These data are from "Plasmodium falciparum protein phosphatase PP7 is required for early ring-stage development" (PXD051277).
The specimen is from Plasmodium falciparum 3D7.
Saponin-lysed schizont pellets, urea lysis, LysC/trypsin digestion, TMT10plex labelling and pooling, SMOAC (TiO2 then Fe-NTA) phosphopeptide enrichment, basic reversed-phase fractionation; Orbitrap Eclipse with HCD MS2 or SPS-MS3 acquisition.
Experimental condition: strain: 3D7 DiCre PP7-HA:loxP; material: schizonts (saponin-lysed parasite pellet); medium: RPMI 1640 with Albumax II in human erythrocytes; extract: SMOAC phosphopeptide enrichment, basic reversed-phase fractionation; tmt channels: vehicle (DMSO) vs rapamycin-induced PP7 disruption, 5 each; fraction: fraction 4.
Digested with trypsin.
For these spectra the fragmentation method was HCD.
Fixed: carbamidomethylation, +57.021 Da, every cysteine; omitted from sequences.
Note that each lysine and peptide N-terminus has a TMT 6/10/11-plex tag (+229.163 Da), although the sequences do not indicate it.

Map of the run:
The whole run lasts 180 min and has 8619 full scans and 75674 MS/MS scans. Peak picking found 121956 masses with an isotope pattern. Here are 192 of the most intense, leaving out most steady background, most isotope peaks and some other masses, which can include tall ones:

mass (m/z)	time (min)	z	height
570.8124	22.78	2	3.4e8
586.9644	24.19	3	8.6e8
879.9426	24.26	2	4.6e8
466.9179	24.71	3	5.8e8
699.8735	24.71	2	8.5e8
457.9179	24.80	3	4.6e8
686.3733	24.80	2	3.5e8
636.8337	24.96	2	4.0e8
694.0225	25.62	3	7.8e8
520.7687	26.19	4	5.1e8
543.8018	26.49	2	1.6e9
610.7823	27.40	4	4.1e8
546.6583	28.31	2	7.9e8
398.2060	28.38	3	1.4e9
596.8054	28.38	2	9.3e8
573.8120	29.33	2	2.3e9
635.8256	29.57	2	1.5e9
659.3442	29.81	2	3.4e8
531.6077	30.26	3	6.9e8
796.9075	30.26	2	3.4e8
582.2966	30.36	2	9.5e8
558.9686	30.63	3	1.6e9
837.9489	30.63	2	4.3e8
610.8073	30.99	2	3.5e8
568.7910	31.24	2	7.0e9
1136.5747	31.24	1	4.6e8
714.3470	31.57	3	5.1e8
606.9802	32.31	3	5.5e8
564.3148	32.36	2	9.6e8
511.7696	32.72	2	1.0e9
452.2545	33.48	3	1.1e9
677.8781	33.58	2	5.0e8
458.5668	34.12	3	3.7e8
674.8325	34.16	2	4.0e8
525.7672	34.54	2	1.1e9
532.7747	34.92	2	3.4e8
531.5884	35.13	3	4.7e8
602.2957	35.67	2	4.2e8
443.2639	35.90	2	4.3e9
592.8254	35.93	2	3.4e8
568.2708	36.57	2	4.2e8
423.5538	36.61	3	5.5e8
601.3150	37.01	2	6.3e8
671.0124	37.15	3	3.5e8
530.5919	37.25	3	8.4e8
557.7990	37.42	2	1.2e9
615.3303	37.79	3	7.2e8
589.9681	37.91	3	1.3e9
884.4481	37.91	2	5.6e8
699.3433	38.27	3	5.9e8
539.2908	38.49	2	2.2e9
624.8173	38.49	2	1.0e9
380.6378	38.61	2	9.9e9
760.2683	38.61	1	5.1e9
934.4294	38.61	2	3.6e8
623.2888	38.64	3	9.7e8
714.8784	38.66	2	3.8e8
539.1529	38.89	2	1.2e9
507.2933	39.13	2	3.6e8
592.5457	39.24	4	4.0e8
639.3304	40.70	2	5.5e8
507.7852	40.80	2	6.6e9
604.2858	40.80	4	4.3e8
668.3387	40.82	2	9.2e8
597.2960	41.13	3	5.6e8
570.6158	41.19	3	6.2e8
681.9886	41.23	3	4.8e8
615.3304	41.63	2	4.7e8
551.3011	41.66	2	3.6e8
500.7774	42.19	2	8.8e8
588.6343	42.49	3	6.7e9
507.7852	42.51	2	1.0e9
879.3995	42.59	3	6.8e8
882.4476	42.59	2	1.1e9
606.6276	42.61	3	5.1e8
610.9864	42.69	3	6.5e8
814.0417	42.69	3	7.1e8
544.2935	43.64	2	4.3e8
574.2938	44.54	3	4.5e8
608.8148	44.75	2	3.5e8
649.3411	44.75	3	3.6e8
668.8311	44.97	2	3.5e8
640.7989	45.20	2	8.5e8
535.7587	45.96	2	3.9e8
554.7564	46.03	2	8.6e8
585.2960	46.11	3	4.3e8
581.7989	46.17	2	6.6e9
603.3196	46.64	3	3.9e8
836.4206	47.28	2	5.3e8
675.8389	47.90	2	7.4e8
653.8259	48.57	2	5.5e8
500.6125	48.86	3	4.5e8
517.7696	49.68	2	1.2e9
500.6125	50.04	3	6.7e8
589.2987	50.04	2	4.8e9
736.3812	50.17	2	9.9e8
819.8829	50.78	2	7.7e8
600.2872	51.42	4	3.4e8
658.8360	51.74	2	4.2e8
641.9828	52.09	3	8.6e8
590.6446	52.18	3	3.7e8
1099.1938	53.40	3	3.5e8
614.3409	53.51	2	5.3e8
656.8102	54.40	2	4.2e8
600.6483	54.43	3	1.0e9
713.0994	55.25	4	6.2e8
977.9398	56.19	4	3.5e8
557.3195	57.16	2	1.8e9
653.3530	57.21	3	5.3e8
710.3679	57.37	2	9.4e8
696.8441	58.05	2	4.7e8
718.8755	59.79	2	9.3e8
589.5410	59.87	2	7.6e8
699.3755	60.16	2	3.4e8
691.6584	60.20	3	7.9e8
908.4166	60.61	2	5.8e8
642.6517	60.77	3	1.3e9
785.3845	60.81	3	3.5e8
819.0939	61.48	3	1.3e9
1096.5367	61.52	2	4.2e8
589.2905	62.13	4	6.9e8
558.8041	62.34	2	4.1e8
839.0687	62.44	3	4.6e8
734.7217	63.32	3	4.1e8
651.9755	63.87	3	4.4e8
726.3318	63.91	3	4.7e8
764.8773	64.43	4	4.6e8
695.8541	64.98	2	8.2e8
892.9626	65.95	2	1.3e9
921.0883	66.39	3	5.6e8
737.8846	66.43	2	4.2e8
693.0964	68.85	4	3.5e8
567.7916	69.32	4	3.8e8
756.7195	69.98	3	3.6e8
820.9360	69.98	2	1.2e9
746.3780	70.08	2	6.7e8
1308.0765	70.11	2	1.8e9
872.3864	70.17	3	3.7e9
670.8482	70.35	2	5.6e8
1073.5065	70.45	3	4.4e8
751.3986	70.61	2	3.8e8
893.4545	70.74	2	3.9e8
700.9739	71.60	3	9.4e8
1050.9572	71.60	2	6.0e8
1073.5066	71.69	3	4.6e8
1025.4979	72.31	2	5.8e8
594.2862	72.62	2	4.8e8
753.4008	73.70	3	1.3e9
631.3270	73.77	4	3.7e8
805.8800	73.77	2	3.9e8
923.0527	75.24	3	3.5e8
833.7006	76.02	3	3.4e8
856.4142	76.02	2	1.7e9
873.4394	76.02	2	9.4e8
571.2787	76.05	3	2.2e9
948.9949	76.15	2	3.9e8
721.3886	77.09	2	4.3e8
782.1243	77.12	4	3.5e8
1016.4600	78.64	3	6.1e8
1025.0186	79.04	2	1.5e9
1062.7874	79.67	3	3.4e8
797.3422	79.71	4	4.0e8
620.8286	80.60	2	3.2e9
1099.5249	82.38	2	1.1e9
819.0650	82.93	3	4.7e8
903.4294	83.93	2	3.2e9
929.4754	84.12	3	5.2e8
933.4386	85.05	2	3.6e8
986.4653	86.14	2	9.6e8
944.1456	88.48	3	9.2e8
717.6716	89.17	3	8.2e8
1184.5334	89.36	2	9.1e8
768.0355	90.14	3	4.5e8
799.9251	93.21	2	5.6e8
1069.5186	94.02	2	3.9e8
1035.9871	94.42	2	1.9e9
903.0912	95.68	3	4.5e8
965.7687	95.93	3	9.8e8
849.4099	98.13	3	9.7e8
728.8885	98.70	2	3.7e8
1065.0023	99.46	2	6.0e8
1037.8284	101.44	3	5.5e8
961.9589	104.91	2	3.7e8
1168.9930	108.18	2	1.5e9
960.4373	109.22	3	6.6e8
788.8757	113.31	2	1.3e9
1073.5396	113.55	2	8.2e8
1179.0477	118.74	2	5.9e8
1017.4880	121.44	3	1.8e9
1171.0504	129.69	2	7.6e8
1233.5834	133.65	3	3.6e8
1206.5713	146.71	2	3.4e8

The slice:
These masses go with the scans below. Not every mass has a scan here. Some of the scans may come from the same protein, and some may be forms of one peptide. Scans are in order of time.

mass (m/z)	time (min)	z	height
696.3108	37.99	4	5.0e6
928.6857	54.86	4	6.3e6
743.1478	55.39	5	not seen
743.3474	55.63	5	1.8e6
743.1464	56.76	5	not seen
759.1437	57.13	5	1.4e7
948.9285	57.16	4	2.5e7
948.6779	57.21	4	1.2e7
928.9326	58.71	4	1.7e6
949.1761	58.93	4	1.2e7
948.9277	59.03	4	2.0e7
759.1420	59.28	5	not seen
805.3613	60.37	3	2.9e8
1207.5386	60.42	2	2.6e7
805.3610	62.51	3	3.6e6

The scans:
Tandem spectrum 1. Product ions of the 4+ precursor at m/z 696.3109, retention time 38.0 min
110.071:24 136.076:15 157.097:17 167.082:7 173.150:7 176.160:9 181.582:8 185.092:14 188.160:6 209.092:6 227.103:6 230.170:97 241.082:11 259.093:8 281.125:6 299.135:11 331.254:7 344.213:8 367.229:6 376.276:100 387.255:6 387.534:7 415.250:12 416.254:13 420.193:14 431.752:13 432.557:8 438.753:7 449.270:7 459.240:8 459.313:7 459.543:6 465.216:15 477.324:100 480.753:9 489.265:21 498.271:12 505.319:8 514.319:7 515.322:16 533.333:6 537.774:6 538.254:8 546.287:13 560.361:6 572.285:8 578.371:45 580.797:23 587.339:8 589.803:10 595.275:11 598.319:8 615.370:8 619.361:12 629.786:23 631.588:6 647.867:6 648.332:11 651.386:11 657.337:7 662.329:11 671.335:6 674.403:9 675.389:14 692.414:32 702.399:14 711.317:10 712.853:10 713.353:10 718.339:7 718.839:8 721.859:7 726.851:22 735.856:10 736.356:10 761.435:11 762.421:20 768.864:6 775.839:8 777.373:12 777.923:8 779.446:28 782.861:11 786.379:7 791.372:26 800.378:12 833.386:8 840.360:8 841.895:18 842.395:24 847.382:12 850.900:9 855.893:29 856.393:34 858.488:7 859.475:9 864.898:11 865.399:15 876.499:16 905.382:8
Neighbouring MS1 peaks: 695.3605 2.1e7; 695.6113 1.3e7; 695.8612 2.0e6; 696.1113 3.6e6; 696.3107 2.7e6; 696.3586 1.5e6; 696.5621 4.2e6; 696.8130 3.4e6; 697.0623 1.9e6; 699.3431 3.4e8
Candidate: HRRNS[Phospho]DNS[Phospho]YEEEPSNTTK
Reliability: 70%
Alternatives: HRRNS[Phospho]DNSY[Phospho]EEEPSNTTK (prob. 20%); HRRNS[Phospho]DNSYEEEPS[Phospho]NTTK (prob. 5%)
Explained peaks, taking the likeliest candidate: {"376.276": "y1+", "477.324": "y2+", "578.371": "y3+", "692.414": "y4+", "779.446": "y5+", "876.499": "y6+", "438.753": "y6++", "367.229": "b1+", "538.254": "b6++", "595.275": "b7++", "459.313": "y2-H2O+", "560.361": "y3-H2O+", "674.403": "y4-H2O+", "675.389": "y4-NH3+", "761.435": "y5-H2O+", "762.421": "y5-NH3+", "858.488": "y6-H2O+", "859.475": "y6-NH3+", "505.319": "b2-H2O+", "431.752": "b5-H3PO4++", "489.265": "b6-H3PO4++", "546.287": "b7-H3PO4++", "629.786": "b8-H3PO4++", "711.317": "b9-H3PO4++", "775.839": "b10-H3PO4++", "840.360": "b11-H3PO4++", "157.097": "int PS-CO", "167.082": "int PS-H2O", "185.092": "int PS", "209.092": "int EP-H2O", "227.103": "int EP", "241.082": "int EE-H2O", "259.093": "int EE", "281.125": "int PSN-H2O", "299.135": "int PSN", "110.071": "imm. H", "136.076": "imm. Y", "230.170": "tag ion"}

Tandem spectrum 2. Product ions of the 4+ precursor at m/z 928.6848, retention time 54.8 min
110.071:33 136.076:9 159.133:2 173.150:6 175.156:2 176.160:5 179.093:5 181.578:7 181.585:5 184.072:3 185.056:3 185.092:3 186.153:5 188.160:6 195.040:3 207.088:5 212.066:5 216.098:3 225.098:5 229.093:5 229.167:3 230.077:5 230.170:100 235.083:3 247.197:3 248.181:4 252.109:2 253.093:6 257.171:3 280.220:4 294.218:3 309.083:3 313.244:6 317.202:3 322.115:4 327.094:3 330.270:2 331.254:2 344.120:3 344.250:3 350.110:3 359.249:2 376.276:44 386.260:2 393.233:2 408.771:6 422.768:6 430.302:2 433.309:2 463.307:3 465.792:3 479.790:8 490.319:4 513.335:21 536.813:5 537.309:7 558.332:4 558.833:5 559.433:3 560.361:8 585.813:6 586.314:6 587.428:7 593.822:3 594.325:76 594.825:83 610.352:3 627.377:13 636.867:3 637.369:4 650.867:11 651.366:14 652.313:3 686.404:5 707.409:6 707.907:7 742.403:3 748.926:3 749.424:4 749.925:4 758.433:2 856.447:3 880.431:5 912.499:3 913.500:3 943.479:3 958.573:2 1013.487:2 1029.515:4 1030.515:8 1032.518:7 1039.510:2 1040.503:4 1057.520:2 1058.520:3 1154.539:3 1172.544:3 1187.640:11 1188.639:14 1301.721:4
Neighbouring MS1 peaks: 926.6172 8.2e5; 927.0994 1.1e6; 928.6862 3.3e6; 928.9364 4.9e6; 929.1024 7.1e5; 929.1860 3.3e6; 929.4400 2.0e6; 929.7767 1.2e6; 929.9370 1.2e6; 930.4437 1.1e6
Candidate: KQENNDILT[Phospho]TNNNDYSHDNSNDNHK
Reliability: 65%
Alternatives: KQENNDILTTNNNDY[Phospho]SHDNSNDNHK (prob. 15%); KQENNDILTT[Phospho]NNNDYSHDNSNDNHK (prob. 15%); KQENNDILTTNNNDYS[Phospho]HDNSNDNHK (prob. 5%)
Explained peaks, taking the likeliest candidate: {"376.276": "y1+", "513.335": "y2+", "257.171": "y2++", "627.377": "y3+", "742.403": "y4+", "856.447": "y5+", "943.479": "y6+", "1057.520": "y7+", "1172.544": "y8+", "587.428": "b1+", "294.218": "b1++", "422.768": "b3++", "958.573": "b4+", "479.790": "b4++", "536.813": "b5++", "1187.640": "b6+", "594.325": "b6++", "650.867": "b7++", "707.409": "b8++", "359.249": "y1-NH3+", "610.352": "y3-NH3+", "1039.510": "y7-H2O+", "1040.503": "y7-NH3+", "1154.539": "y8-H2O+", "585.813": "b6-NH3++", "748.926": "b9-H3PO4++", "913.500": "b12-H3PO4++", "559.433": "a1+", "344.120": "int NND", "110.071": "imm. H", "136.076": "imm. Y", "230.170": "tag ion", "586.314": "b6-NH3++ isotope", "594.825": "b6++ isotope", "651.366": "b7++ isotope", "707.907": "b8++ isotope", "749.424": "b9-H3PO4++ isotope", "749.925": "b9-H3PO4++ 2nd isotope", "1058.520": "y7+ isotope", "1188.639": "b6+ isotope"}

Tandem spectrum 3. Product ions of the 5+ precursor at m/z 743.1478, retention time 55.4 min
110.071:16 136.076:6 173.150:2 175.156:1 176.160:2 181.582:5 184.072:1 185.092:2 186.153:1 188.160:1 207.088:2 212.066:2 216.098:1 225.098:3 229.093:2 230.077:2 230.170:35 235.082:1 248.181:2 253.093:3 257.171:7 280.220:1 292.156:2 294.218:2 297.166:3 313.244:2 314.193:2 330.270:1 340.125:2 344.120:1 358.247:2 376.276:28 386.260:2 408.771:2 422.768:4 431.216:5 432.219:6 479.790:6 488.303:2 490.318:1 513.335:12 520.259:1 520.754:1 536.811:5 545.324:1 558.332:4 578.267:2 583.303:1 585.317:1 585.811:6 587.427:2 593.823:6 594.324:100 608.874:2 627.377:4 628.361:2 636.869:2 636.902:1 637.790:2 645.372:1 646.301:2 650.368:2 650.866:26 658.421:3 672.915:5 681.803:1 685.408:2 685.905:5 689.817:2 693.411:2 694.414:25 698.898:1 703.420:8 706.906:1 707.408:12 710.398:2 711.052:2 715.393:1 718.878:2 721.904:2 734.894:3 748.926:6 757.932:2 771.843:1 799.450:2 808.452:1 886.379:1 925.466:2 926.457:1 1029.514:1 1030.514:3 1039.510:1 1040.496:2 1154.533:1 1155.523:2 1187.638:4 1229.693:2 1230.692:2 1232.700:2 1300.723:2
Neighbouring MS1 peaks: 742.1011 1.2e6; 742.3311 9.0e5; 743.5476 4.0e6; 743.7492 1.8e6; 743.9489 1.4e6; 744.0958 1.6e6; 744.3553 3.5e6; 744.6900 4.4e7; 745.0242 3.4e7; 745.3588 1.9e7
Candidate: KQENNDILTTNNNDYSHDNS[Phospho]NDNHK
Reliability: 85%
Alternatives: KQENNDILTTNNNDY[Phospho]SHDNSNDNHK (prob. 5%)
Explained peaks, taking the likeliest candidate: {"376.276": "y1+", "513.335": "y2+", "257.171": "y2++", "627.377": "y3+", "314.193": "y3++", "587.427": "b1+", "294.218": "b1++", "358.247": "b2++", "422.768": "b3++", "479.790": "b4++", "536.811": "b5++", "1187.638": "b6+", "594.324": "b6++", "1300.723": "b7+", "650.866": "b7++", "707.408": "b8++", "757.932": "b9++", "808.452": "b10++", "925.466": "y6-H3PO4+", "1039.510": "y7-H3PO4+", "520.259": "y7-H3PO4++", "1154.533": "y8-H3PO4+", "646.301": "y9-H3PO4++", "689.817": "y10-H3PO4++", "585.317": "b6-H2O++", "585.811": "b6-NH3++", "698.898": "b8-NH3++", "748.926": "b9-H2O++", "799.450": "b10-H2O++", "207.088": "int SH-H2O", "216.098": "int TN", "225.098": "int SH", "229.093": "int NN", "230.077": "int ND", "253.093": "int HD", "340.125": "int SHD", "344.120": "int NND", "110.071": "imm. H", "136.076": "imm. Y", "230.170": "tag ion"}

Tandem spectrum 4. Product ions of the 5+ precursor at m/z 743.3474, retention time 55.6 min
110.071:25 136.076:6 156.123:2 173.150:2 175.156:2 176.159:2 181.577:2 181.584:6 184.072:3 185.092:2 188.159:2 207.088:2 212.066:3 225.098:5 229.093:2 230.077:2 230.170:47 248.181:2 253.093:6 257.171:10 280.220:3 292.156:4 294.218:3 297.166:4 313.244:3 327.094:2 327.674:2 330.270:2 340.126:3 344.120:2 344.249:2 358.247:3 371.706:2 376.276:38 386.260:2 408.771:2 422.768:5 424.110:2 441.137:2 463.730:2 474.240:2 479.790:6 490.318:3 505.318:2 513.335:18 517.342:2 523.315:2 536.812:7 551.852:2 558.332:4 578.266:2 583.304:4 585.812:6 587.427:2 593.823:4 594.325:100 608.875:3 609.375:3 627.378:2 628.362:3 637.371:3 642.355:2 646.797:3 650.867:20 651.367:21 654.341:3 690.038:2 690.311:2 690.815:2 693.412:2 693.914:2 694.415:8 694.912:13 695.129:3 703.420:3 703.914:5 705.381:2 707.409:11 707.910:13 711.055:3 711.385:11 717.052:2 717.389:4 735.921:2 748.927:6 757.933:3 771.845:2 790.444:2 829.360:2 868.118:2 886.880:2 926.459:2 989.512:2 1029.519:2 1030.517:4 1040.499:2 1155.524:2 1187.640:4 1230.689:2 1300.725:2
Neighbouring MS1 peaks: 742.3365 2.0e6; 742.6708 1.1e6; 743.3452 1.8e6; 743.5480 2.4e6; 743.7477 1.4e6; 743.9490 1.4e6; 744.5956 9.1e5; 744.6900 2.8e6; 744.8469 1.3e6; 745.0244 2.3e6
Candidate: KQENNDILTTNNN[Deamidated]DY[Phospho]SHDNSNDNHK
Reliability: 20%
Alternatives: KQENNDILTTNN[Deamidated]NDY[Phospho]SHDNSNDNHK (prob. 20%); KQENNDILTTN[Deamidated]NNDY[Phospho]SHDNSNDNHK (prob. 20%); KQENNDILTTNNNDY[Phospho]SHDN[Deamidated]SNDNHK (prob. 10%); anything else (prob. 30%)
Explained peaks, taking the likeliest candidate: {"376.276": "y1+", "513.335": "y2+", "257.171": "y2++", "627.378": "y3+", "371.706": "y4++", "587.427": "b1+", "294.218": "b1++", "358.247": "b2++", "422.768": "b3++", "479.790": "b4++", "536.812": "b5++", "1187.640": "b6+", "594.325": "b6++", "1300.725": "b7+", "650.867": "b7++", "707.409": "b8++", "757.933": "b9++", "926.459": "y6-NH3+", "463.730": "y6-NH3++", "1040.499": "y7-NH3+", "1155.524": "y8-NH3+", "578.266": "y8-NH3++", "646.797": "y9-NH3++", "690.311": "y10-NH3++", "585.812": "b6-NH3++", "642.355": "b7-NH3++", "748.927": "b9-H2O++", "207.088": "int SH-H2O", "225.098": "int SH", "229.093": "int NN", "230.077": "int ND", "253.093": "int HD", "340.126": "int SHD", "344.120": "int NND", "110.071": "imm. H", "136.076": "imm. Y", "230.170": "tag ion", "651.367": "b7++ isotope", "690.815": "y10-NH3++ isotope", "707.910": "b8++ isotope"}

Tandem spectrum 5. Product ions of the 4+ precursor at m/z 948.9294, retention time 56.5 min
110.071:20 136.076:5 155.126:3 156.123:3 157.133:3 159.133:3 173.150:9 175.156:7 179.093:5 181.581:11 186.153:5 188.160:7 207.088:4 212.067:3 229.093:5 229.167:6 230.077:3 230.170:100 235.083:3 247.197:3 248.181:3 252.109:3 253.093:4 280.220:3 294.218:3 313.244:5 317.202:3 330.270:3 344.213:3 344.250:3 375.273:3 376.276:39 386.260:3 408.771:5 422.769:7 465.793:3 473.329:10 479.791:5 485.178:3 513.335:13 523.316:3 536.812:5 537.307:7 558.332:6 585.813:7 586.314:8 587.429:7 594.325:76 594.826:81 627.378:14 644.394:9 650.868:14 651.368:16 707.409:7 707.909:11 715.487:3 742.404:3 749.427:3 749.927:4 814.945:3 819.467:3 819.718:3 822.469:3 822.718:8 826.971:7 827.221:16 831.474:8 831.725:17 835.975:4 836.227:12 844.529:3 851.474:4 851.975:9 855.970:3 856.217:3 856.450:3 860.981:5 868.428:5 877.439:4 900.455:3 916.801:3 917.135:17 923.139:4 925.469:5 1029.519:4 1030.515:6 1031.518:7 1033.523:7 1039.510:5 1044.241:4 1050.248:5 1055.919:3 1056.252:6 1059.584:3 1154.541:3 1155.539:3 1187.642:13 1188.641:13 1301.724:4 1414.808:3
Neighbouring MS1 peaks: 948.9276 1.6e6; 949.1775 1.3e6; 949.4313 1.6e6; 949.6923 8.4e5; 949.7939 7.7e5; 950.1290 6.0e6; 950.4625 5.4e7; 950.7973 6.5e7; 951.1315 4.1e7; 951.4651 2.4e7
Candidate: KQENNDILTTNNNDY[Phospho]SHDNS[Phospho]NDNHK isolated at M+1
Reliability: 30%
Alternatives: KQENNDILTTNNNDYS[Phospho]HDNS[Phospho]NDNHK isolated at M+1 (prob. 25%); KQENNDILTT[Phospho]NNNDYSHDNS[Phospho]NDNHK isolated at M+1 (prob. 20%); KQENNDILT[Phospho]TNNNDYSHDNS[Phospho]NDNHK isolated at M+1 (prob. 20%)
Explained peaks, taking the likeliest candidate: {"376.276": "y1+", "513.335": "y2+", "627.378": "y3+", "742.404": "y4+", "856.450": "y5+", "587.429": "b1+", "294.218": "b1++", "715.487": "b2+", "844.529": "b3+", "422.769": "b3++", "479.791": "b4++", "536.812": "b5++", "1187.642": "b6+", "594.325": "b6++", "650.868": "b7++", "707.409": "b8++", "925.469": "y6-H3PO4+", "1039.510": "y7-H3PO4+", "1154.541": "y8-H3PO4+", "585.813": "b6-NH3++", "749.427": "b9-NH3++", "110.071": "imm. H", "136.076": "imm. Y", "230.170": "tag ion", "586.314": "b6-NH3++ isotope", "594.826": "b6++ isotope", "651.368": "b7++ isotope", "707.909": "b8++ isotope", "749.927": "b9-NH3++ isotope", "1155.539": "y8-H3PO4+ isotope", "1188.641": "b6+ isotope"}

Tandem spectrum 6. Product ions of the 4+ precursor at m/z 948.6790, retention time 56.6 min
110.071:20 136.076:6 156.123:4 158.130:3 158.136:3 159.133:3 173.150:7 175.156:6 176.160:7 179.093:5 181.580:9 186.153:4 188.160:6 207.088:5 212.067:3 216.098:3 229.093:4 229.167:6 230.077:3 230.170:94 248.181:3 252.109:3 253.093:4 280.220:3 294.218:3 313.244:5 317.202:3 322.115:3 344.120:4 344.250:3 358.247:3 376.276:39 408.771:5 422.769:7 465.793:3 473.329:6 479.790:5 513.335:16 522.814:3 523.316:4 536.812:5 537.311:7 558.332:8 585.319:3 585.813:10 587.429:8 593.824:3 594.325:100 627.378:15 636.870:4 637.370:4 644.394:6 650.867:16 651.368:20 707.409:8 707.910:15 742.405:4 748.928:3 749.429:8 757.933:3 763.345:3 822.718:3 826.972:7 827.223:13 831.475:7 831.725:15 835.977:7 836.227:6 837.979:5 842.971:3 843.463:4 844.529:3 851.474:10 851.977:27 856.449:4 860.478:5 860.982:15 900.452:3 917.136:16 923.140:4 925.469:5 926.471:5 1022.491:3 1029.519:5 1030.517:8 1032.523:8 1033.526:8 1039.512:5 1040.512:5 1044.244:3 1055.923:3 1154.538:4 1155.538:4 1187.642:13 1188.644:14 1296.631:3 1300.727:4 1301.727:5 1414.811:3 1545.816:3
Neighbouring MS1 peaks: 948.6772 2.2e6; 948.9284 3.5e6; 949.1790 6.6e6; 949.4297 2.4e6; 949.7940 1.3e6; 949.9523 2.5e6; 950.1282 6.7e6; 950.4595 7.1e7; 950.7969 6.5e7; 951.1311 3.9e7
Candidate: KQENNDILTTNNNDY[Phospho]SHDNS[Phospho]NDNHK
Reliability: 35%
Alternatives: KQENNDILTTNNNDYS[Phospho]HDNS[Phospho]NDNHK (prob. 30%); KQENNDILTT[Phospho]NNNDYSHDNS[Phospho]NDNHK (prob. 20%); KQENNDILT[Phospho]TNNNDYSHDNS[Phospho]NDNHK (prob. 15%)
Explained peaks, taking the likeliest candidate: {"376.276": "y1+", "513.335": "y2+", "627.378": "y3+", "742.405": "y4+", "856.449": "y5+", "587.429": "b1+", "294.218": "b1++", "358.247": "b2++", "844.529": "b3+", "422.769": "b3++", "479.790": "b4++", "536.812": "b5++", "1187.642": "b6+", "594.325": "b6++", "1300.727": "b7+", "650.867": "b7++", "707.409": "b8++", "757.933": "b9++", "925.469": "y6-H3PO4+", "1039.512": "y7-H3PO4+", "1154.538": "y8-H3PO4+", "585.319": "b6-H2O++", "585.813": "b6-NH3++", "748.928": "b9-H2O++", "344.120": "int NND", "110.071": "imm. H", "136.076": "imm. Y", "230.170": "tag ion", "651.368": "b7++ isotope", "926.471": "y6-H3PO4+ isotope", "1040.512": "y7-H3PO4+ isotope", "1155.538": "y8-H3PO4+ isotope", "1188.644": "b6+ isotope", "1301.727": "b7+ isotope"}

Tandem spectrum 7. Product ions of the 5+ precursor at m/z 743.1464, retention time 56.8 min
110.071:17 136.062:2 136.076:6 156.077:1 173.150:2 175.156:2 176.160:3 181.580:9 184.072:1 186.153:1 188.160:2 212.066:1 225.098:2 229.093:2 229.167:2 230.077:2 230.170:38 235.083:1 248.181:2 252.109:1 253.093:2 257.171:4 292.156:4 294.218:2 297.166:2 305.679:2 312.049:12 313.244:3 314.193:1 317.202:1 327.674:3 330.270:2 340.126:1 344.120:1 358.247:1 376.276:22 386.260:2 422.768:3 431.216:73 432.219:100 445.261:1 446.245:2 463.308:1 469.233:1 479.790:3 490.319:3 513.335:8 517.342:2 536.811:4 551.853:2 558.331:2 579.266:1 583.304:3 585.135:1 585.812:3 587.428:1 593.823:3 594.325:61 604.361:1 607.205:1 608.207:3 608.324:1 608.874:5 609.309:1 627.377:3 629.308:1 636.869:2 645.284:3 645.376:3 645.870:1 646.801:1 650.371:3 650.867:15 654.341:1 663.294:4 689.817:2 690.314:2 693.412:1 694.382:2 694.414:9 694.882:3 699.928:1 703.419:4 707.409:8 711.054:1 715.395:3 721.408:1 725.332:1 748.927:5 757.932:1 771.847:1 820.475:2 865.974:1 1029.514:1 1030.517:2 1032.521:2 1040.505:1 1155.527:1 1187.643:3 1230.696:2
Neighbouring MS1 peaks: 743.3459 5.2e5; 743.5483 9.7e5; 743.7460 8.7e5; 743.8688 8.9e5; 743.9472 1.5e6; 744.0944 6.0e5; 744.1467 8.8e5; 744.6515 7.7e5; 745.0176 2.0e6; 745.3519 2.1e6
Same precursor as scan 3. A modification may sit on another residue here, which would move the fragments between the two sites. The peaks in common include scan 3's b7++, b8++, b9++, y1+, y2+, y2++, y3+ and y3++.
Candidate: KQENNDILTTNNNDY[Phospho]SHDNSNDNHK
Reliability: 50%
Alternatives: KQENNDILTTNNNDYS[Phospho]HDNSNDNHK (prob. 20%); KQENNDILT[Phospho]TNNNDYSHDNSNDNHK (prob. 10%); anything else (prob. 20%)
Explained peaks, taking the likeliest candidate: {"376.276": "y1+", "513.335": "y2+", "257.171": "y2++", "627.377": "y3+", "314.193": "y3++", "587.428": "b1+", "294.218": "b1++", "358.247": "b2++", "422.768": "b3++", "479.790": "b4++", "536.811": "b5++", "1187.643": "b6+", "594.325": "b6++", "650.867": "b7++", "707.409": "b8++", "757.932": "b9++", "305.679": "y3-NH3++", "1040.505": "y7-NH3+", "1155.527": "y8-NH3+", "646.801": "y9-NH3++", "689.817": "y10-H2O++", "690.314": "y10-NH3++", "585.812": "b6-NH3++", "748.927": "b9-H2O++", "340.126": "int SHD", "344.120": "int NND", "110.071": "imm. H", "136.076": "imm. Y", "230.170": "tag ion"}

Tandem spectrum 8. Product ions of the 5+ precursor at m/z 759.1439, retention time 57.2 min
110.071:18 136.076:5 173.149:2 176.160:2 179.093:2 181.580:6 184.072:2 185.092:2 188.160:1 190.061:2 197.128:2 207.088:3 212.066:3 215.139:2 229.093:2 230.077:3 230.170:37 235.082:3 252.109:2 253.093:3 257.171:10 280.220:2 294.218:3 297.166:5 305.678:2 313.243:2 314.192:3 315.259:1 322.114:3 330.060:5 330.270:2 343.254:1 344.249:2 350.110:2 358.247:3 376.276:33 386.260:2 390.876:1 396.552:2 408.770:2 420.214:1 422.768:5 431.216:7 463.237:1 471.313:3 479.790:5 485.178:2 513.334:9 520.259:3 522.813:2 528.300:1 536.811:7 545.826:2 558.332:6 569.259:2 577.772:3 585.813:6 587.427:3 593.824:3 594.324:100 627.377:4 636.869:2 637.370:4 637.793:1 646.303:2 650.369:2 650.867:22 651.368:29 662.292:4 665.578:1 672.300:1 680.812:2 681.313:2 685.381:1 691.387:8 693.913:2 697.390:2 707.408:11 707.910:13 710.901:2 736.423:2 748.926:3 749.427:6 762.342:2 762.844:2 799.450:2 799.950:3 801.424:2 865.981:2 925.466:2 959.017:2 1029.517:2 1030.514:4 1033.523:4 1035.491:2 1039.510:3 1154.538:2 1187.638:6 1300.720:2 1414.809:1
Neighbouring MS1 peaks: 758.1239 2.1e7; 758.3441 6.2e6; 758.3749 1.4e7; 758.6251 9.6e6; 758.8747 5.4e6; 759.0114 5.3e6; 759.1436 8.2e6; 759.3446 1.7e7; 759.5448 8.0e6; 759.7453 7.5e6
Against scan 3, this peptide measures about 79.98 Da heavier. The peaks in common include that scan's b7+, b7++, b8++, y1+, y2+, y2++, y3+ and y3++.
Candidate: KQENNDILT[Phospho]TNNNDYSHDNS[Phospho]NDNHK
Reliability: 70%
Alternatives: KQENNDILTT[Phospho]NNNDYSHDNS[Phospho]NDNHK (prob. 15%); KQENNDILTTNNNDYS[Phospho]HDNS[Phospho]NDNHK (prob. 5%)
Explained peaks, taking the likeliest candidate: {"376.276": "y1+", "513.334": "y2+", "257.171": "y2++", "627.377": "y3+", "314.192": "y3++", "587.427": "b1+", "294.218": "b1++", "358.247": "b2++", "422.768": "b3++", "479.790": "b4++", "536.811": "b5++", "1187.638": "b6+", "594.324": "b6++", "1300.720": "b7+", "650.867": "b7++", "707.408": "b8++", "305.678": "y3-NH3++", "420.214": "y5-NH3++", "925.466": "y6-H3PO4+", "463.237": "y6-H3PO4++", "1039.510": "y7-H3PO4+", "520.259": "y7-H3PO4++", "1154.538": "y8-H3PO4+", "577.772": "y8-H3PO4++", "646.303": "y9-H3PO4++", "528.300": "b5-NH3++", "585.813": "b6-NH3++", "748.926": "b9-H3PO4++", "799.450": "b10-H3PO4++", "229.093": "int NN", "230.077": "int ND", "252.109": "int NH", "253.093": "int HD", "110.071": "imm. H", "136.076": "imm. Y", "230.170": "tag ion", "651.368": "b7++ isotope", "707.910": "b8++ isotope", "749.427": "b9-H3PO4++ isotope"}

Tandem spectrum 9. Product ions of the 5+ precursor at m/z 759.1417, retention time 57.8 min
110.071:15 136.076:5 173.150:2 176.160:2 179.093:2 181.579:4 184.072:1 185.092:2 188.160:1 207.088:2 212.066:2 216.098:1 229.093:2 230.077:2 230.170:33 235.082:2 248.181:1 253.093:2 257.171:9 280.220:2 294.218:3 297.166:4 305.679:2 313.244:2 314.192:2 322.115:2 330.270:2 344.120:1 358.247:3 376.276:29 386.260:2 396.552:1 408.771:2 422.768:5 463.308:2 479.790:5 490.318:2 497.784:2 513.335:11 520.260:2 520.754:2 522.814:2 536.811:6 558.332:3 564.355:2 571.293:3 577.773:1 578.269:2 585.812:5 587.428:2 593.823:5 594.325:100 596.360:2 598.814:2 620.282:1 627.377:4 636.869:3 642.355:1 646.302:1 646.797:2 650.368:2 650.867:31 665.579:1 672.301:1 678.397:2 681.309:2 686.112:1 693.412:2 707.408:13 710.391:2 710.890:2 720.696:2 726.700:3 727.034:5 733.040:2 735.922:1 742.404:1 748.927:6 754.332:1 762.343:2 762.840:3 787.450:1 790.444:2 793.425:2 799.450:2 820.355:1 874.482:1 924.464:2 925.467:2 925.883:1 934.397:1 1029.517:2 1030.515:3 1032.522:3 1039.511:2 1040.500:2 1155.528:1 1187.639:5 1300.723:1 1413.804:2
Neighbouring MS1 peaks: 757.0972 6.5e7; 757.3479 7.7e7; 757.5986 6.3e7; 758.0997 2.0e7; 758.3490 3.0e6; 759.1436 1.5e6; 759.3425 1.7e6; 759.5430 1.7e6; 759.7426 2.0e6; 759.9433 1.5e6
Relative to scan 3, the neutral mass is about 79.97 Da heavier. The peaks in common include that scan's b7+, b7++, b8++, y1+, y2+, y2++, y3+ and y3++.
Candidate: KQENNDILT[Phospho]TNNNDYSHDNS[Phospho]NDNHK
Reliability: 80%
Alternatives: KQENNDILTT[Phospho]NNNDYSHDNS[Phospho]NDNHK (prob. 10%)
Explained peaks, taking the likeliest candidate: {"376.276": "y1+", "513.335": "y2+", "257.171": "y2++", "627.377": "y3+", "314.192": "y3++", "742.404": "y4+", "587.428": "b1+", "294.218": "b1++", "358.247": "b2++", "422.768": "b3++", "479.790": "b4++", "536.811": "b5++", "1187.639": "b6+", "594.325": "b6++", "1300.723": "b7+", "650.867": "b7++", "1413.804": "b8+", "707.408": "b8++", "305.679": "y3-NH3++", "925.467": "y6-H3PO4+", "1039.511": "y7-H3PO4+", "520.260": "y7-H3PO4++", "577.773": "y8-H3PO4++", "646.302": "y9-H3PO4++", "585.812": "b6-NH3++", "642.355": "b7-NH3++", "748.927": "b9-H3PO4++", "799.450": "b10-H3PO4++", "216.098": "int TN", "229.093": "int NN", "230.077": "int ND", "253.093": "int HD", "344.120": "int NND", "110.071": "imm. H", "136.076": "imm. Y", "230.170": "tag ion", "578.269": "y8-H3PO4++ isotope"}

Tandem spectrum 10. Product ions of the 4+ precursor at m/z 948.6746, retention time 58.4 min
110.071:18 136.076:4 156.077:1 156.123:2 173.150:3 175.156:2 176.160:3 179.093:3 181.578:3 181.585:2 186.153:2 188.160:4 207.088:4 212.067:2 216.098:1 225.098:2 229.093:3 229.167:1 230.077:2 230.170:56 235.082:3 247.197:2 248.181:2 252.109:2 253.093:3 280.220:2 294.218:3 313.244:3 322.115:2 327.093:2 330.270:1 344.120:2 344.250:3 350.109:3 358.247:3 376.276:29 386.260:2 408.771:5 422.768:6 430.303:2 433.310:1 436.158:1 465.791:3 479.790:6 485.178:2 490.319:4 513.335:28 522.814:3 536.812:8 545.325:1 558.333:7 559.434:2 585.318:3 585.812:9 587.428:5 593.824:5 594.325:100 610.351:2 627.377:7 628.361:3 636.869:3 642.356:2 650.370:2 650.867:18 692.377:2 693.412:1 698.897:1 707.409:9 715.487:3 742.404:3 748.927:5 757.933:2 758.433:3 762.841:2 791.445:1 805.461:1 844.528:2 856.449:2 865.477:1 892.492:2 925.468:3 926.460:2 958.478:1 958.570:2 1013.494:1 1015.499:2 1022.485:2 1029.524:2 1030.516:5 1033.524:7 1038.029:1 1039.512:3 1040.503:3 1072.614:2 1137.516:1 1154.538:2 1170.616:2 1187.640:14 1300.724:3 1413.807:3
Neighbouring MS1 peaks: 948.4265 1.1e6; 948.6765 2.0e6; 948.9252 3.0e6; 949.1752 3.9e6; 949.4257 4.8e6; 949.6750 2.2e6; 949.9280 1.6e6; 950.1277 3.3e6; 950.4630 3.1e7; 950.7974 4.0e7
Candidate: KQENNDILTTNNNDY[Phospho]SHDNS[Phospho]NDNHK
Reliability: 35%
Alternatives: KQENNDILTTNNNDYS[Phospho]HDNS[Phospho]NDNHK (prob. 35%); KQENNDILT[Phospho]TNNNDYSHDNS[Phospho]NDNHK (prob. 10%); KQENNDILTTNNNDY[Phospho]S[Phospho]HDNSNDNHK (prob. 5%)
Explained peaks, taking the likeliest candidate: {"376.276": "y1+", "513.335": "y2+", "627.377": "y3+", "742.404": "y4+", "856.449": "y5+", "587.428": "b1+", "294.218": "b1++", "715.487": "b2+", "358.247": "b2++", "844.528": "b3+", "422.768": "b3++", "958.570": "b4+", "479.790": "b4++", "1072.614": "b5+", "536.812": "b5++", "1187.640": "b6+", "594.325": "b6++", "1300.724": "b7+", "650.867": "b7++", "1413.807": "b8+", "707.409": "b8++", "757.933": "b9++", "865.477": "b11++", "610.351": "y3-NH3+", "925.468": "y6-H3PO4+", "1039.512": "y7-H3PO4+", "1154.538": "y8-H3PO4+", "1170.616": "b6-NH3+", "585.318": "b6-H2O++", "585.812": "b6-NH3++", "642.356": "b7-NH3++", "698.897": "b8-NH3++", "748.927": "b9-H2O++", "559.434": "a1+", "207.088": "int SH-H2O", "216.098": "int TN", "225.098": "int SH", "229.093": "int NN", "230.077": "int ND", "252.109": "int NH", "253.093": "int HD", "344.120": "int NND", "110.071": "imm. H", "136.076": "imm. Y", "230.170": "tag ion", "758.433": "b9++ isotope"}

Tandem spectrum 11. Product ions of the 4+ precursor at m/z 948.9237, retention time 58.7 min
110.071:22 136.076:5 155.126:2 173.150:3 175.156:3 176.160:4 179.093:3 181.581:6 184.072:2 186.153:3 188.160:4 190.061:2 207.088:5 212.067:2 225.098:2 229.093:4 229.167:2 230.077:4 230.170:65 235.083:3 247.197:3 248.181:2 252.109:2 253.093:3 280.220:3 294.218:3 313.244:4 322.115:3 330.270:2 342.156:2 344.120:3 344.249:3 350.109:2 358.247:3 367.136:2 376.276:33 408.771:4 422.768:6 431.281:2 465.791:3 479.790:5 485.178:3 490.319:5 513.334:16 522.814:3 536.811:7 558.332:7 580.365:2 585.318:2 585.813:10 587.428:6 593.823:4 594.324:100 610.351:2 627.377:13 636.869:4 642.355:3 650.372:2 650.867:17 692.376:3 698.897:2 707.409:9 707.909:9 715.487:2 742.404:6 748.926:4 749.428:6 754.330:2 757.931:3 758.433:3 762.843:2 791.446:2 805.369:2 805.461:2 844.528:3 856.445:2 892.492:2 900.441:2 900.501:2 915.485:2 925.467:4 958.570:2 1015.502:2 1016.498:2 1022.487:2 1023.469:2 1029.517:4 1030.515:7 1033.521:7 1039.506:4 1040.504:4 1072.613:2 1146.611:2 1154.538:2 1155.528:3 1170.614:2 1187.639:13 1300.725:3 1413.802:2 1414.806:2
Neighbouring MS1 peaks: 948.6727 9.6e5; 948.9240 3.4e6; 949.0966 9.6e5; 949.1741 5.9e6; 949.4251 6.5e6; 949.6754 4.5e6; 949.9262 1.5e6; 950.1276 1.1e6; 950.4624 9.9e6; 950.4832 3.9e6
Candidate: KQENNDILT[Phospho]TNNNDYSHDNS[Phospho]NDNHK isolated at M+1
Reliability: 15%
Alternatives: KQENNDILTTNNNDY[Phospho]SHDNS[Phospho]NDNHK isolated at M+1 (prob. 15%); KQENNDILTTNNNDYS[Phospho]HDNS[Phospho]NDNHK isolated at M+1 (prob. 15%); KQENNDILTT[Phospho]NNNDYSHDNS[Phospho]NDNHK isolated at M+1 (prob. 10%); anything else (prob. 45%)
Explained peaks, taking the likeliest candidate: {"376.276": "y1+", "513.334": "y2+", "627.377": "y3+", "742.404": "y4+", "856.445": "y5+", "587.428": "b1+", "294.218": "b1++", "715.487": "b2+", "358.247": "b2++", "844.528": "b3+", "422.768": "b3++", "958.570": "b4+", "479.790": "b4++", "1072.613": "b5+", "536.811": "b5++", "1187.639": "b6+", "594.324": "b6++", "1300.725": "b7+", "650.867": "b7++", "1413.802": "b8+", "707.409": "b8++", "610.351": "y3-NH3+", "925.467": "y6-H3PO4+", "1039.506": "y7-H3PO4+", "1154.538": "y8-H3PO4+", "1170.614": "b6-NH3+", "585.318": "b6-H2O++", "585.813": "b6-NH3++", "642.355": "b7-NH3++", "698.897": "b8-NH3++", "748.926": "b9-H3PO4++", "207.088": "int SH-H2O", "225.098": "int SH", "229.093": "int NN", "230.077": "int ND", "252.109": "int NH", "253.093": "int HD", "344.120": "int NND", "367.136": "int HDN", "110.071": "imm. H", "136.076": "imm. Y", "230.170": "tag ion", "707.909": "b8++ isotope", "749.428": "b9-H3PO4++ isotope", "1040.504": "y7-H3PO4+ isotope", "1414.806": "b8+ isotope"}

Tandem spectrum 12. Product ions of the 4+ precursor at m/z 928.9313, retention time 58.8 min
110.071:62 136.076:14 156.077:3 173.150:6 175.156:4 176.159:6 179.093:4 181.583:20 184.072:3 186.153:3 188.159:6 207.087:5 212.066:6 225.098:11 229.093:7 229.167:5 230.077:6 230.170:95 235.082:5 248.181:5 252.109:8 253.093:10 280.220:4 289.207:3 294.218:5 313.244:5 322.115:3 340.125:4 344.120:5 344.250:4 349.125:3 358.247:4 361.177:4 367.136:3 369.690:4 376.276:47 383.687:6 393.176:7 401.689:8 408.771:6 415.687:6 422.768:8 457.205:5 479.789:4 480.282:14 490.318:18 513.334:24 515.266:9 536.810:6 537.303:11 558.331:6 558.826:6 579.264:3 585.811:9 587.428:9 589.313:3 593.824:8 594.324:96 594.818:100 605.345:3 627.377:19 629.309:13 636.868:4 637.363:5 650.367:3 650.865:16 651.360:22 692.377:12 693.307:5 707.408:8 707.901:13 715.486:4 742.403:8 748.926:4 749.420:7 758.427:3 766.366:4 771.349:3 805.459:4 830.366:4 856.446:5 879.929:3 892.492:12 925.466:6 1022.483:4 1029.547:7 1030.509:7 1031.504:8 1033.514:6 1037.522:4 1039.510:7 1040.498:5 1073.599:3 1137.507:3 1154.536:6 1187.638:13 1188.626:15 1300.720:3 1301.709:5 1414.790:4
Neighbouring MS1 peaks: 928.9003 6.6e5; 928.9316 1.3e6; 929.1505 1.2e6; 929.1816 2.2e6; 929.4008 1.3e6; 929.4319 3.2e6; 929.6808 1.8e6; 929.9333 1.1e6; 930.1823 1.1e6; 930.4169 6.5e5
Compared with scan 3, this peptide measures about 0.99 Da heavier. Shared peaks include that scan's b1+, b1++, b2++, b3++, y1+, y2+ and y3+. Shifted by that mass, divided by the ion's charge: scan 3's b4++ to 480.282, b5++ to 537.303, b6+ to 1188.626, b6++ to 594.818, b7+ to 1301.709.
Candidate: KQEN[Deamidated]NDILT[Phospho]TNNNDYSHDNSNDNHK
Reliability: 50%
Alternatives: KQENN[Deamidated]DILT[Phospho]TNNNDYSHDNSNDNHK (prob. 35%)
Explained peaks, taking the likeliest candidate: {"376.276": "y1+", "513.334": "y2+", "627.377": "y3+", "742.403": "y4+", "856.446": "y5+", "587.428": "b1+", "294.218": "b1++", "715.486": "b2+", "358.247": "b2++", "422.768": "b3++", "480.282": "b4++", "1073.599": "b5+", "537.303": "b5++", "1188.626": "b6+", "594.818": "b6++", "1301.709": "b7+", "651.360": "b7++", "1414.790": "b8+", "707.901": "b8++", "925.466": "y6-H2O+", "1039.510": "y7-H2O+", "1040.498": "y7-NH3+", "1154.536": "y8-H2O+", "771.349": "y11-H2O++", "585.811": "b6-H2O++", "749.420": "b9-H3PO4++", "207.087": "int SH-H2O", "225.098": "int SH", "229.093": "int NN", "230.077": "int N[Deamidated]N", "252.109": "int NH", "253.093": "int HD", "322.115": "int SHD-H2O", "340.125": "int SHD", "344.120": "int NND", "367.136": "int HDN", "110.071": "imm. H", "136.076": "imm. Y", "230.170": "tag ion"}

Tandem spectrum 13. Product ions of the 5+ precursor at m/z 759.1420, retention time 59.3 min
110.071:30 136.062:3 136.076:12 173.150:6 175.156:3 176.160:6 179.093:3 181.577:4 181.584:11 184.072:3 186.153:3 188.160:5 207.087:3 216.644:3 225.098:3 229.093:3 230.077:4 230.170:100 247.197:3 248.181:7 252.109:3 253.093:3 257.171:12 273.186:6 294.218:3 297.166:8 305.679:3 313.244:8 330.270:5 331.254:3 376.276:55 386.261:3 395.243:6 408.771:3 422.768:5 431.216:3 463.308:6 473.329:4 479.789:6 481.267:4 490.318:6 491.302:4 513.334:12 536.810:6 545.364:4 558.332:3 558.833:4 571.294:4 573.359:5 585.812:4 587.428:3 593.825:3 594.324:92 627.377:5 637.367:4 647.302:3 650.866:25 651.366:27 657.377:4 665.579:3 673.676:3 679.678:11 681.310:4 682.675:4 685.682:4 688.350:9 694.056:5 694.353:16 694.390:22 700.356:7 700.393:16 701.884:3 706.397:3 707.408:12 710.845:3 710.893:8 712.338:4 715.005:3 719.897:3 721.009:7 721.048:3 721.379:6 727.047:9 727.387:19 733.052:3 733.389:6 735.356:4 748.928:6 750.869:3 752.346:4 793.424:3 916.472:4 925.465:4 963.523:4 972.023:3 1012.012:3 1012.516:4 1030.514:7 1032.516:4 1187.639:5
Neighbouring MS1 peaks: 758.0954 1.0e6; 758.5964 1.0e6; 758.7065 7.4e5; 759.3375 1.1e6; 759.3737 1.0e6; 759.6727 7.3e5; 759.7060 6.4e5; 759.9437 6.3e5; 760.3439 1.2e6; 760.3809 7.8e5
Candidate: KQENNDILT[Phospho]TNNNDYSHDNS[Phospho]NDNHK
Reliability: 40%
Alternatives: KQENNDILTTNNNDYS[Phospho]HDNS[Phospho]NDNHK (prob. 10%); KQENNDILTTNNNDY[Phospho]SHDNS[Phospho]NDNHK (prob. 10%); KQENNDILT[Phospho]TNNNDYS[Phospho]HDNSNDNHK (prob. 10%); anything else (prob. 30%)
Explained peaks, taking the likeliest candidate: {"376.276": "y1+", "513.334": "y2+", "257.171": "y2++", "627.377": "y3+", "587.428": "b1+", "294.218": "b1++", "422.768": "b3++", "479.789": "b4++", "536.810": "b5++", "1187.639": "b6+", "594.324": "b6++", "650.866": "b7++", "707.408": "b8++", "305.679": "y3-NH3++", "925.465": "y6-H3PO4+", "585.812": "b6-NH3++", "748.928": "b9-H3PO4++", "110.071": "imm. H", "136.076": "imm. Y", "230.170": "tag ion", "651.366": "b7++ isotope"}

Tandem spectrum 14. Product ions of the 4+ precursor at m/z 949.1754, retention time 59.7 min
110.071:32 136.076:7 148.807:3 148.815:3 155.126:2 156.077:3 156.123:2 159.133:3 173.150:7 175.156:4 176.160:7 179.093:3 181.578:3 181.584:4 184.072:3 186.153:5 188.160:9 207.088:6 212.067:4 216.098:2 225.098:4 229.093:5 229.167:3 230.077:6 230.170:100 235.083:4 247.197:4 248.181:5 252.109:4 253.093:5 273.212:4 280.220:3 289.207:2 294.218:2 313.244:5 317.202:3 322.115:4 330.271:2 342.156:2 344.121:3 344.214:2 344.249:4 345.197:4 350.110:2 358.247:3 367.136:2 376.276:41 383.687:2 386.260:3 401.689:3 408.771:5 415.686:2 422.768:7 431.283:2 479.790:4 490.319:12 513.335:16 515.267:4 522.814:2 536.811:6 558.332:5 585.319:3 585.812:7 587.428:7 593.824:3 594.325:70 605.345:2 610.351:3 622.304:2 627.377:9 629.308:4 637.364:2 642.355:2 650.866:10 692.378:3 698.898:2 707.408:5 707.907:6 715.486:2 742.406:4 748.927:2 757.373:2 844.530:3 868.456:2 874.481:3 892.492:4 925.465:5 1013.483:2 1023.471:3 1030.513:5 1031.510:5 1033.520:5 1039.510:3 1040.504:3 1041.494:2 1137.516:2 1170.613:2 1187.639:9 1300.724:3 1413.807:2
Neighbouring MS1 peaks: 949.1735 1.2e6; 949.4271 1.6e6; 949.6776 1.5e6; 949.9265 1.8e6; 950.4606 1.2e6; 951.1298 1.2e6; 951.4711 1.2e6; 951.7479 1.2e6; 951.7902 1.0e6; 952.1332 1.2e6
Candidate: KQENNDILT[Phospho]TNNNDYSHDNS[Phospho]NDNHK isolated at M+2
Reliability: 25%
Alternatives: KQENNDILT[Phospho]T[Phospho]NNN[Deamidated]DYSHDNSNDNHK isolated at M+1 (prob. 10%); KQENNDILT[Phospho]T[Phospho]NN[Deamidated]NDYSHDNSNDNHK isolated at M+1 (prob. 10%); KQENNDILT[Phospho]T[Phospho]N[Deamidated]NNDYSHDNSNDNHK isolated at M+1 (prob. 10%); anything else (prob. 45%)
Explained peaks, taking the likeliest candidate: {"376.276": "y1+", "513.335": "y2+", "627.377": "y3+", "742.406": "y4+", "587.428": "b1+", "294.218": "b1++", "715.486": "b2+", "358.247": "b2++", "844.530": "b3+", "422.768": "b3++", "479.790": "b4++", "536.811": "b5++", "1187.639": "b6+", "594.325": "b6++", "1300.724": "b7+", "650.866": "b7++", "1413.807": "b8+", "707.408": "b8++", "610.351": "y3-NH3+", "925.465": "y6-H3PO4+", "1039.510": "y7-H3PO4+", "1170.613": "b6-NH3+", "585.319": "b6-H2O++", "585.812": "b6-NH3++", "642.355": "b7-NH3++", "698.898": "b8-NH3++", "748.927": "b9-H3PO4++", "207.088": "int SH-H2O", "216.098": "int TN", "225.098": "int SH", "229.093": "int NN", "230.077": "int ND", "252.109": "int NH", "253.093": "int HD", "344.121": "int NND", "367.136": "int HDN", "110.071": "imm. H", "136.076": "imm. Y", "230.170": "tag ion", "707.907": "b8++ isotope"}

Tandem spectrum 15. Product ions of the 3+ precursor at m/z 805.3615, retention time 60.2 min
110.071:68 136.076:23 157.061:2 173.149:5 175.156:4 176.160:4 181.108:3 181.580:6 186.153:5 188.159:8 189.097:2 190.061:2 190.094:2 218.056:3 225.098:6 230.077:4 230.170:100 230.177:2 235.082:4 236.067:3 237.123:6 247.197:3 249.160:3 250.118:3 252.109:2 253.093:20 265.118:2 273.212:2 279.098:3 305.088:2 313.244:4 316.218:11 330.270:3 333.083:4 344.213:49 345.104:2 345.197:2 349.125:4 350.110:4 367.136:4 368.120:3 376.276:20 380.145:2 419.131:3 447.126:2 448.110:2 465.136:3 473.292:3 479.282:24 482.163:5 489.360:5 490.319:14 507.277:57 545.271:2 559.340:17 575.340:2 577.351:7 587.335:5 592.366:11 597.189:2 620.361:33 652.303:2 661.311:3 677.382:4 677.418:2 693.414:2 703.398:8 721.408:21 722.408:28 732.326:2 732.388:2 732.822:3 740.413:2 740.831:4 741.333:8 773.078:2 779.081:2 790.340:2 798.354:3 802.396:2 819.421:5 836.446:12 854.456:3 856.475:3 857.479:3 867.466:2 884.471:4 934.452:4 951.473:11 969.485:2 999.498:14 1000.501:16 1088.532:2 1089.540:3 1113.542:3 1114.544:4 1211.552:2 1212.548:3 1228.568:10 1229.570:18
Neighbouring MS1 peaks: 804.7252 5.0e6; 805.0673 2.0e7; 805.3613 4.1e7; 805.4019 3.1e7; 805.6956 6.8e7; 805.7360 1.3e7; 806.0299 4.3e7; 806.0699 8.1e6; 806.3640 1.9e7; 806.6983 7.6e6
Candidate: NYITYDNDHDNYS[Phospho]NK
Reliability: 99%
Explained peaks: {"376.276": "y1+", "490.319": "y2+", "344.213": "b1+", "507.277": "b2+", "620.361": "b3+", "721.408": "b4+", "884.471": "b5+", "999.498": "b6+", "1113.542": "b7+", "1228.568": "b8+", "740.831": "b10++", "473.292": "y2-NH3+", "559.340": "y3-H3PO4+", "722.408": "y4-H3PO4+", "836.446": "y5-H3PO4+", "951.473": "y6-H3PO4+", "1088.532": "y7-H3PO4+", "798.354": "y11-H3PO4++", "703.398": "b4-H2O+", "1211.552": "b8-NH3+", "316.218": "a1+", "479.282": "a2+", "592.366": "a3+", "693.414": "a4+", "856.475": "a5+", "225.098": "int DH-CO", "230.077": "int DN", "237.123": "int TY-CO", "253.093": "int DH", "265.118": "int TY", "279.098": "int YD", "345.104": "int DND", "367.136": "int NDH", "368.120": "int DHD", "380.145": "int TYD", "482.163": "int DNDH", "110.071": "imm. H", "136.076": "imm. Y", "230.170": "tag ion", "857.479": "a5+ isotope", "1000.501": "b6+ isotope", "1114.544": "b7+ isotope", "1212.548": "b8-NH3+ isotope"}

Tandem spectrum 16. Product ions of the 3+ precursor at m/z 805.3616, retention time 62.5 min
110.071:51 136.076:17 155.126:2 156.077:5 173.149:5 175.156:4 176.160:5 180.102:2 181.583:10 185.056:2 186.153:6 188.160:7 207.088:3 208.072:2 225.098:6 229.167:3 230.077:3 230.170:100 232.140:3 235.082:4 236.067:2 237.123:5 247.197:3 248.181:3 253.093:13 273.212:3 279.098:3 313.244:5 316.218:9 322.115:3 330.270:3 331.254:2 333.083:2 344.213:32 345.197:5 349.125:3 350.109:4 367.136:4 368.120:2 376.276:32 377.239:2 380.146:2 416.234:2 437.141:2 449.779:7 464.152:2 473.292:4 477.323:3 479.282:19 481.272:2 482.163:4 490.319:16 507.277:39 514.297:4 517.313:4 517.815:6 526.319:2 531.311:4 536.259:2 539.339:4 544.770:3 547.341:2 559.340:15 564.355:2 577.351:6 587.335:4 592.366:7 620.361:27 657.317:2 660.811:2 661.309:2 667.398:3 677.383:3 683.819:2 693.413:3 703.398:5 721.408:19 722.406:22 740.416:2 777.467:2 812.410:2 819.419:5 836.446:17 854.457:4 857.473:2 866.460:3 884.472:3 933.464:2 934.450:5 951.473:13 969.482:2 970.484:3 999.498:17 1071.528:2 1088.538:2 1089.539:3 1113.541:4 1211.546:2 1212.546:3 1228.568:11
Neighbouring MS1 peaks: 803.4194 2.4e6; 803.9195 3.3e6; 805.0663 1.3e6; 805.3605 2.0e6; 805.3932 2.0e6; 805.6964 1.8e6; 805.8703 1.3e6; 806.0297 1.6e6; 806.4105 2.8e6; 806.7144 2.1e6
The same precursor as scan 15, but 2 min later. The peaks in common include scan 15's b3+, b4+, b5+, b6+, b7+, b8+, y1+ and y2+.
Candidate: NYITYDNDHDNYS[Phospho]NK
Reliability: 99%
Explained peaks: {"376.276": "y1+", "490.319": "y2+", "657.317": "y3+", "344.213": "b1+", "507.277": "b2+", "620.361": "b3+", "721.408": "b4+", "884.472": "b5+", "999.498": "b6+", "1113.541": "b7+", "1228.568": "b8+", "473.292": "y2-NH3+", "559.340": "y3-H3PO4+", "722.406": "y4-H3PO4+", "836.446": "y5-H3PO4+", "951.473": "y6-H3PO4+", "1088.538": "y7-H3PO4+", "544.770": "y7-H3PO4++", "703.398": "b4-H2O+", "866.460": "b5-H2O+", "1211.546": "b8-NH3+", "316.218": "a1+", "479.282": "a2+", "592.366": "a3+", "693.413": "a4+", "225.098": "int DH-CO", "230.077": "int DN", "253.093": "int DH", "279.098": "int YD", "367.136": "int NDH", "368.120": "int DHD", "380.146": "int TYD", "482.163": "int DNDH", "110.071": "imm. H", "136.076": "imm. Y", "230.170": "tag ion", "1089.539": "y7-H3PO4+ isotope", "1212.546": "b8-NH3+ isotope"}

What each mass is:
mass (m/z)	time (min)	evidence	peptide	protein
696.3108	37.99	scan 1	HRRNS[Phospho]DNS[Phospho]YEEEPSNTTK (site uncertain)	Phosphoglycerate mutase (Q8ILZ9)
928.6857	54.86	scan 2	KQENNDILT[Phospho]TNNNDYSHDNSNDNHK (site uncertain)	Phosphoglycerate mutase (Q8ILZ9)
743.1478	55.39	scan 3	KQENNDILTTNNNDYSHDNS[Phospho]NDNHK (site uncertain)	Phosphoglycerate mutase (Q8ILZ9)
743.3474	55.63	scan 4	KQENNDILTTNNN[Deamidated]DY[Phospho]SHDNSNDNHK (only a guess)	Phosphoglycerate mutase (Q8ILZ9), if the peptide is right
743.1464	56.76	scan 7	KQENNDILTTNNNDY[Phospho]SHDNSNDNHK (site uncertain)	Phosphoglycerate mutase (Q8ILZ9)
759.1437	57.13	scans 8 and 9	KQENNDILT[Phospho]TNNNDYSHDNS[Phospho]NDNHK (site uncertain)	Phosphoglycerate mutase (Q8ILZ9)
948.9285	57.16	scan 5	KQENNDILTTNNNDY[Phospho]SHDNS[Phospho]NDNHK isolated at M+1 (site uncertain)	Phosphoglycerate mutase (Q8ILZ9)
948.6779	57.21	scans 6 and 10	KQENNDILTTNNNDY[Phospho]SHDNS[Phospho]NDNHK (site uncertain)	Phosphoglycerate mutase (Q8ILZ9)
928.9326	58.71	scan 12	KQEN[Deamidated]NDILT[Phospho]TNNNDYSHDNSNDNHK (uncertain)	Phosphoglycerate mutase (Q8ILZ9)
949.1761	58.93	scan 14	KQENNDILT[Phospho]TNNNDYSHDNS[Phospho]NDNHK isolated at M+2 (only a guess)	Phosphoglycerate mutase (Q8ILZ9), if the peptide is right
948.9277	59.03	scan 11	KQENNDILT[Phospho]TNNNDYSHDNS[Phospho]NDNHK isolated at M+1 (only a guess)	Phosphoglycerate mutase (Q8ILZ9), if the peptide is right
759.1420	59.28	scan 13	KQENNDILT[Phospho]TNNNDYSHDNS[Phospho]NDNHK (only a guess)	Phosphoglycerate mutase (Q8ILZ9), if the peptide is right
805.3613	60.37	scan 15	NYITYDNDHDNYS[Phospho]NK	Phosphoglycerate mutase (Q8ILZ9)
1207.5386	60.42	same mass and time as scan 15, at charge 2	NYITYDNDHDNYS[Phospho]NK	Phosphoglycerate mutase (Q8ILZ9)
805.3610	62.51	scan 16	NYITYDNDHDNYS[Phospho]NK	Phosphoglycerate mutase (Q8ILZ9)

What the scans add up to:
- Scans 1, 2, 3, 5, 6, 7, 8, 9, 10, 12, 15 and 16: 3 peptides of Phosphoglycerate mutase (PF3D7_1409600, Q8ILZ9). These scans cover residues 337-361, 375-389 and 701-718 of its 768 residues. Scans 4, 11, 13 and 14 may belong here too.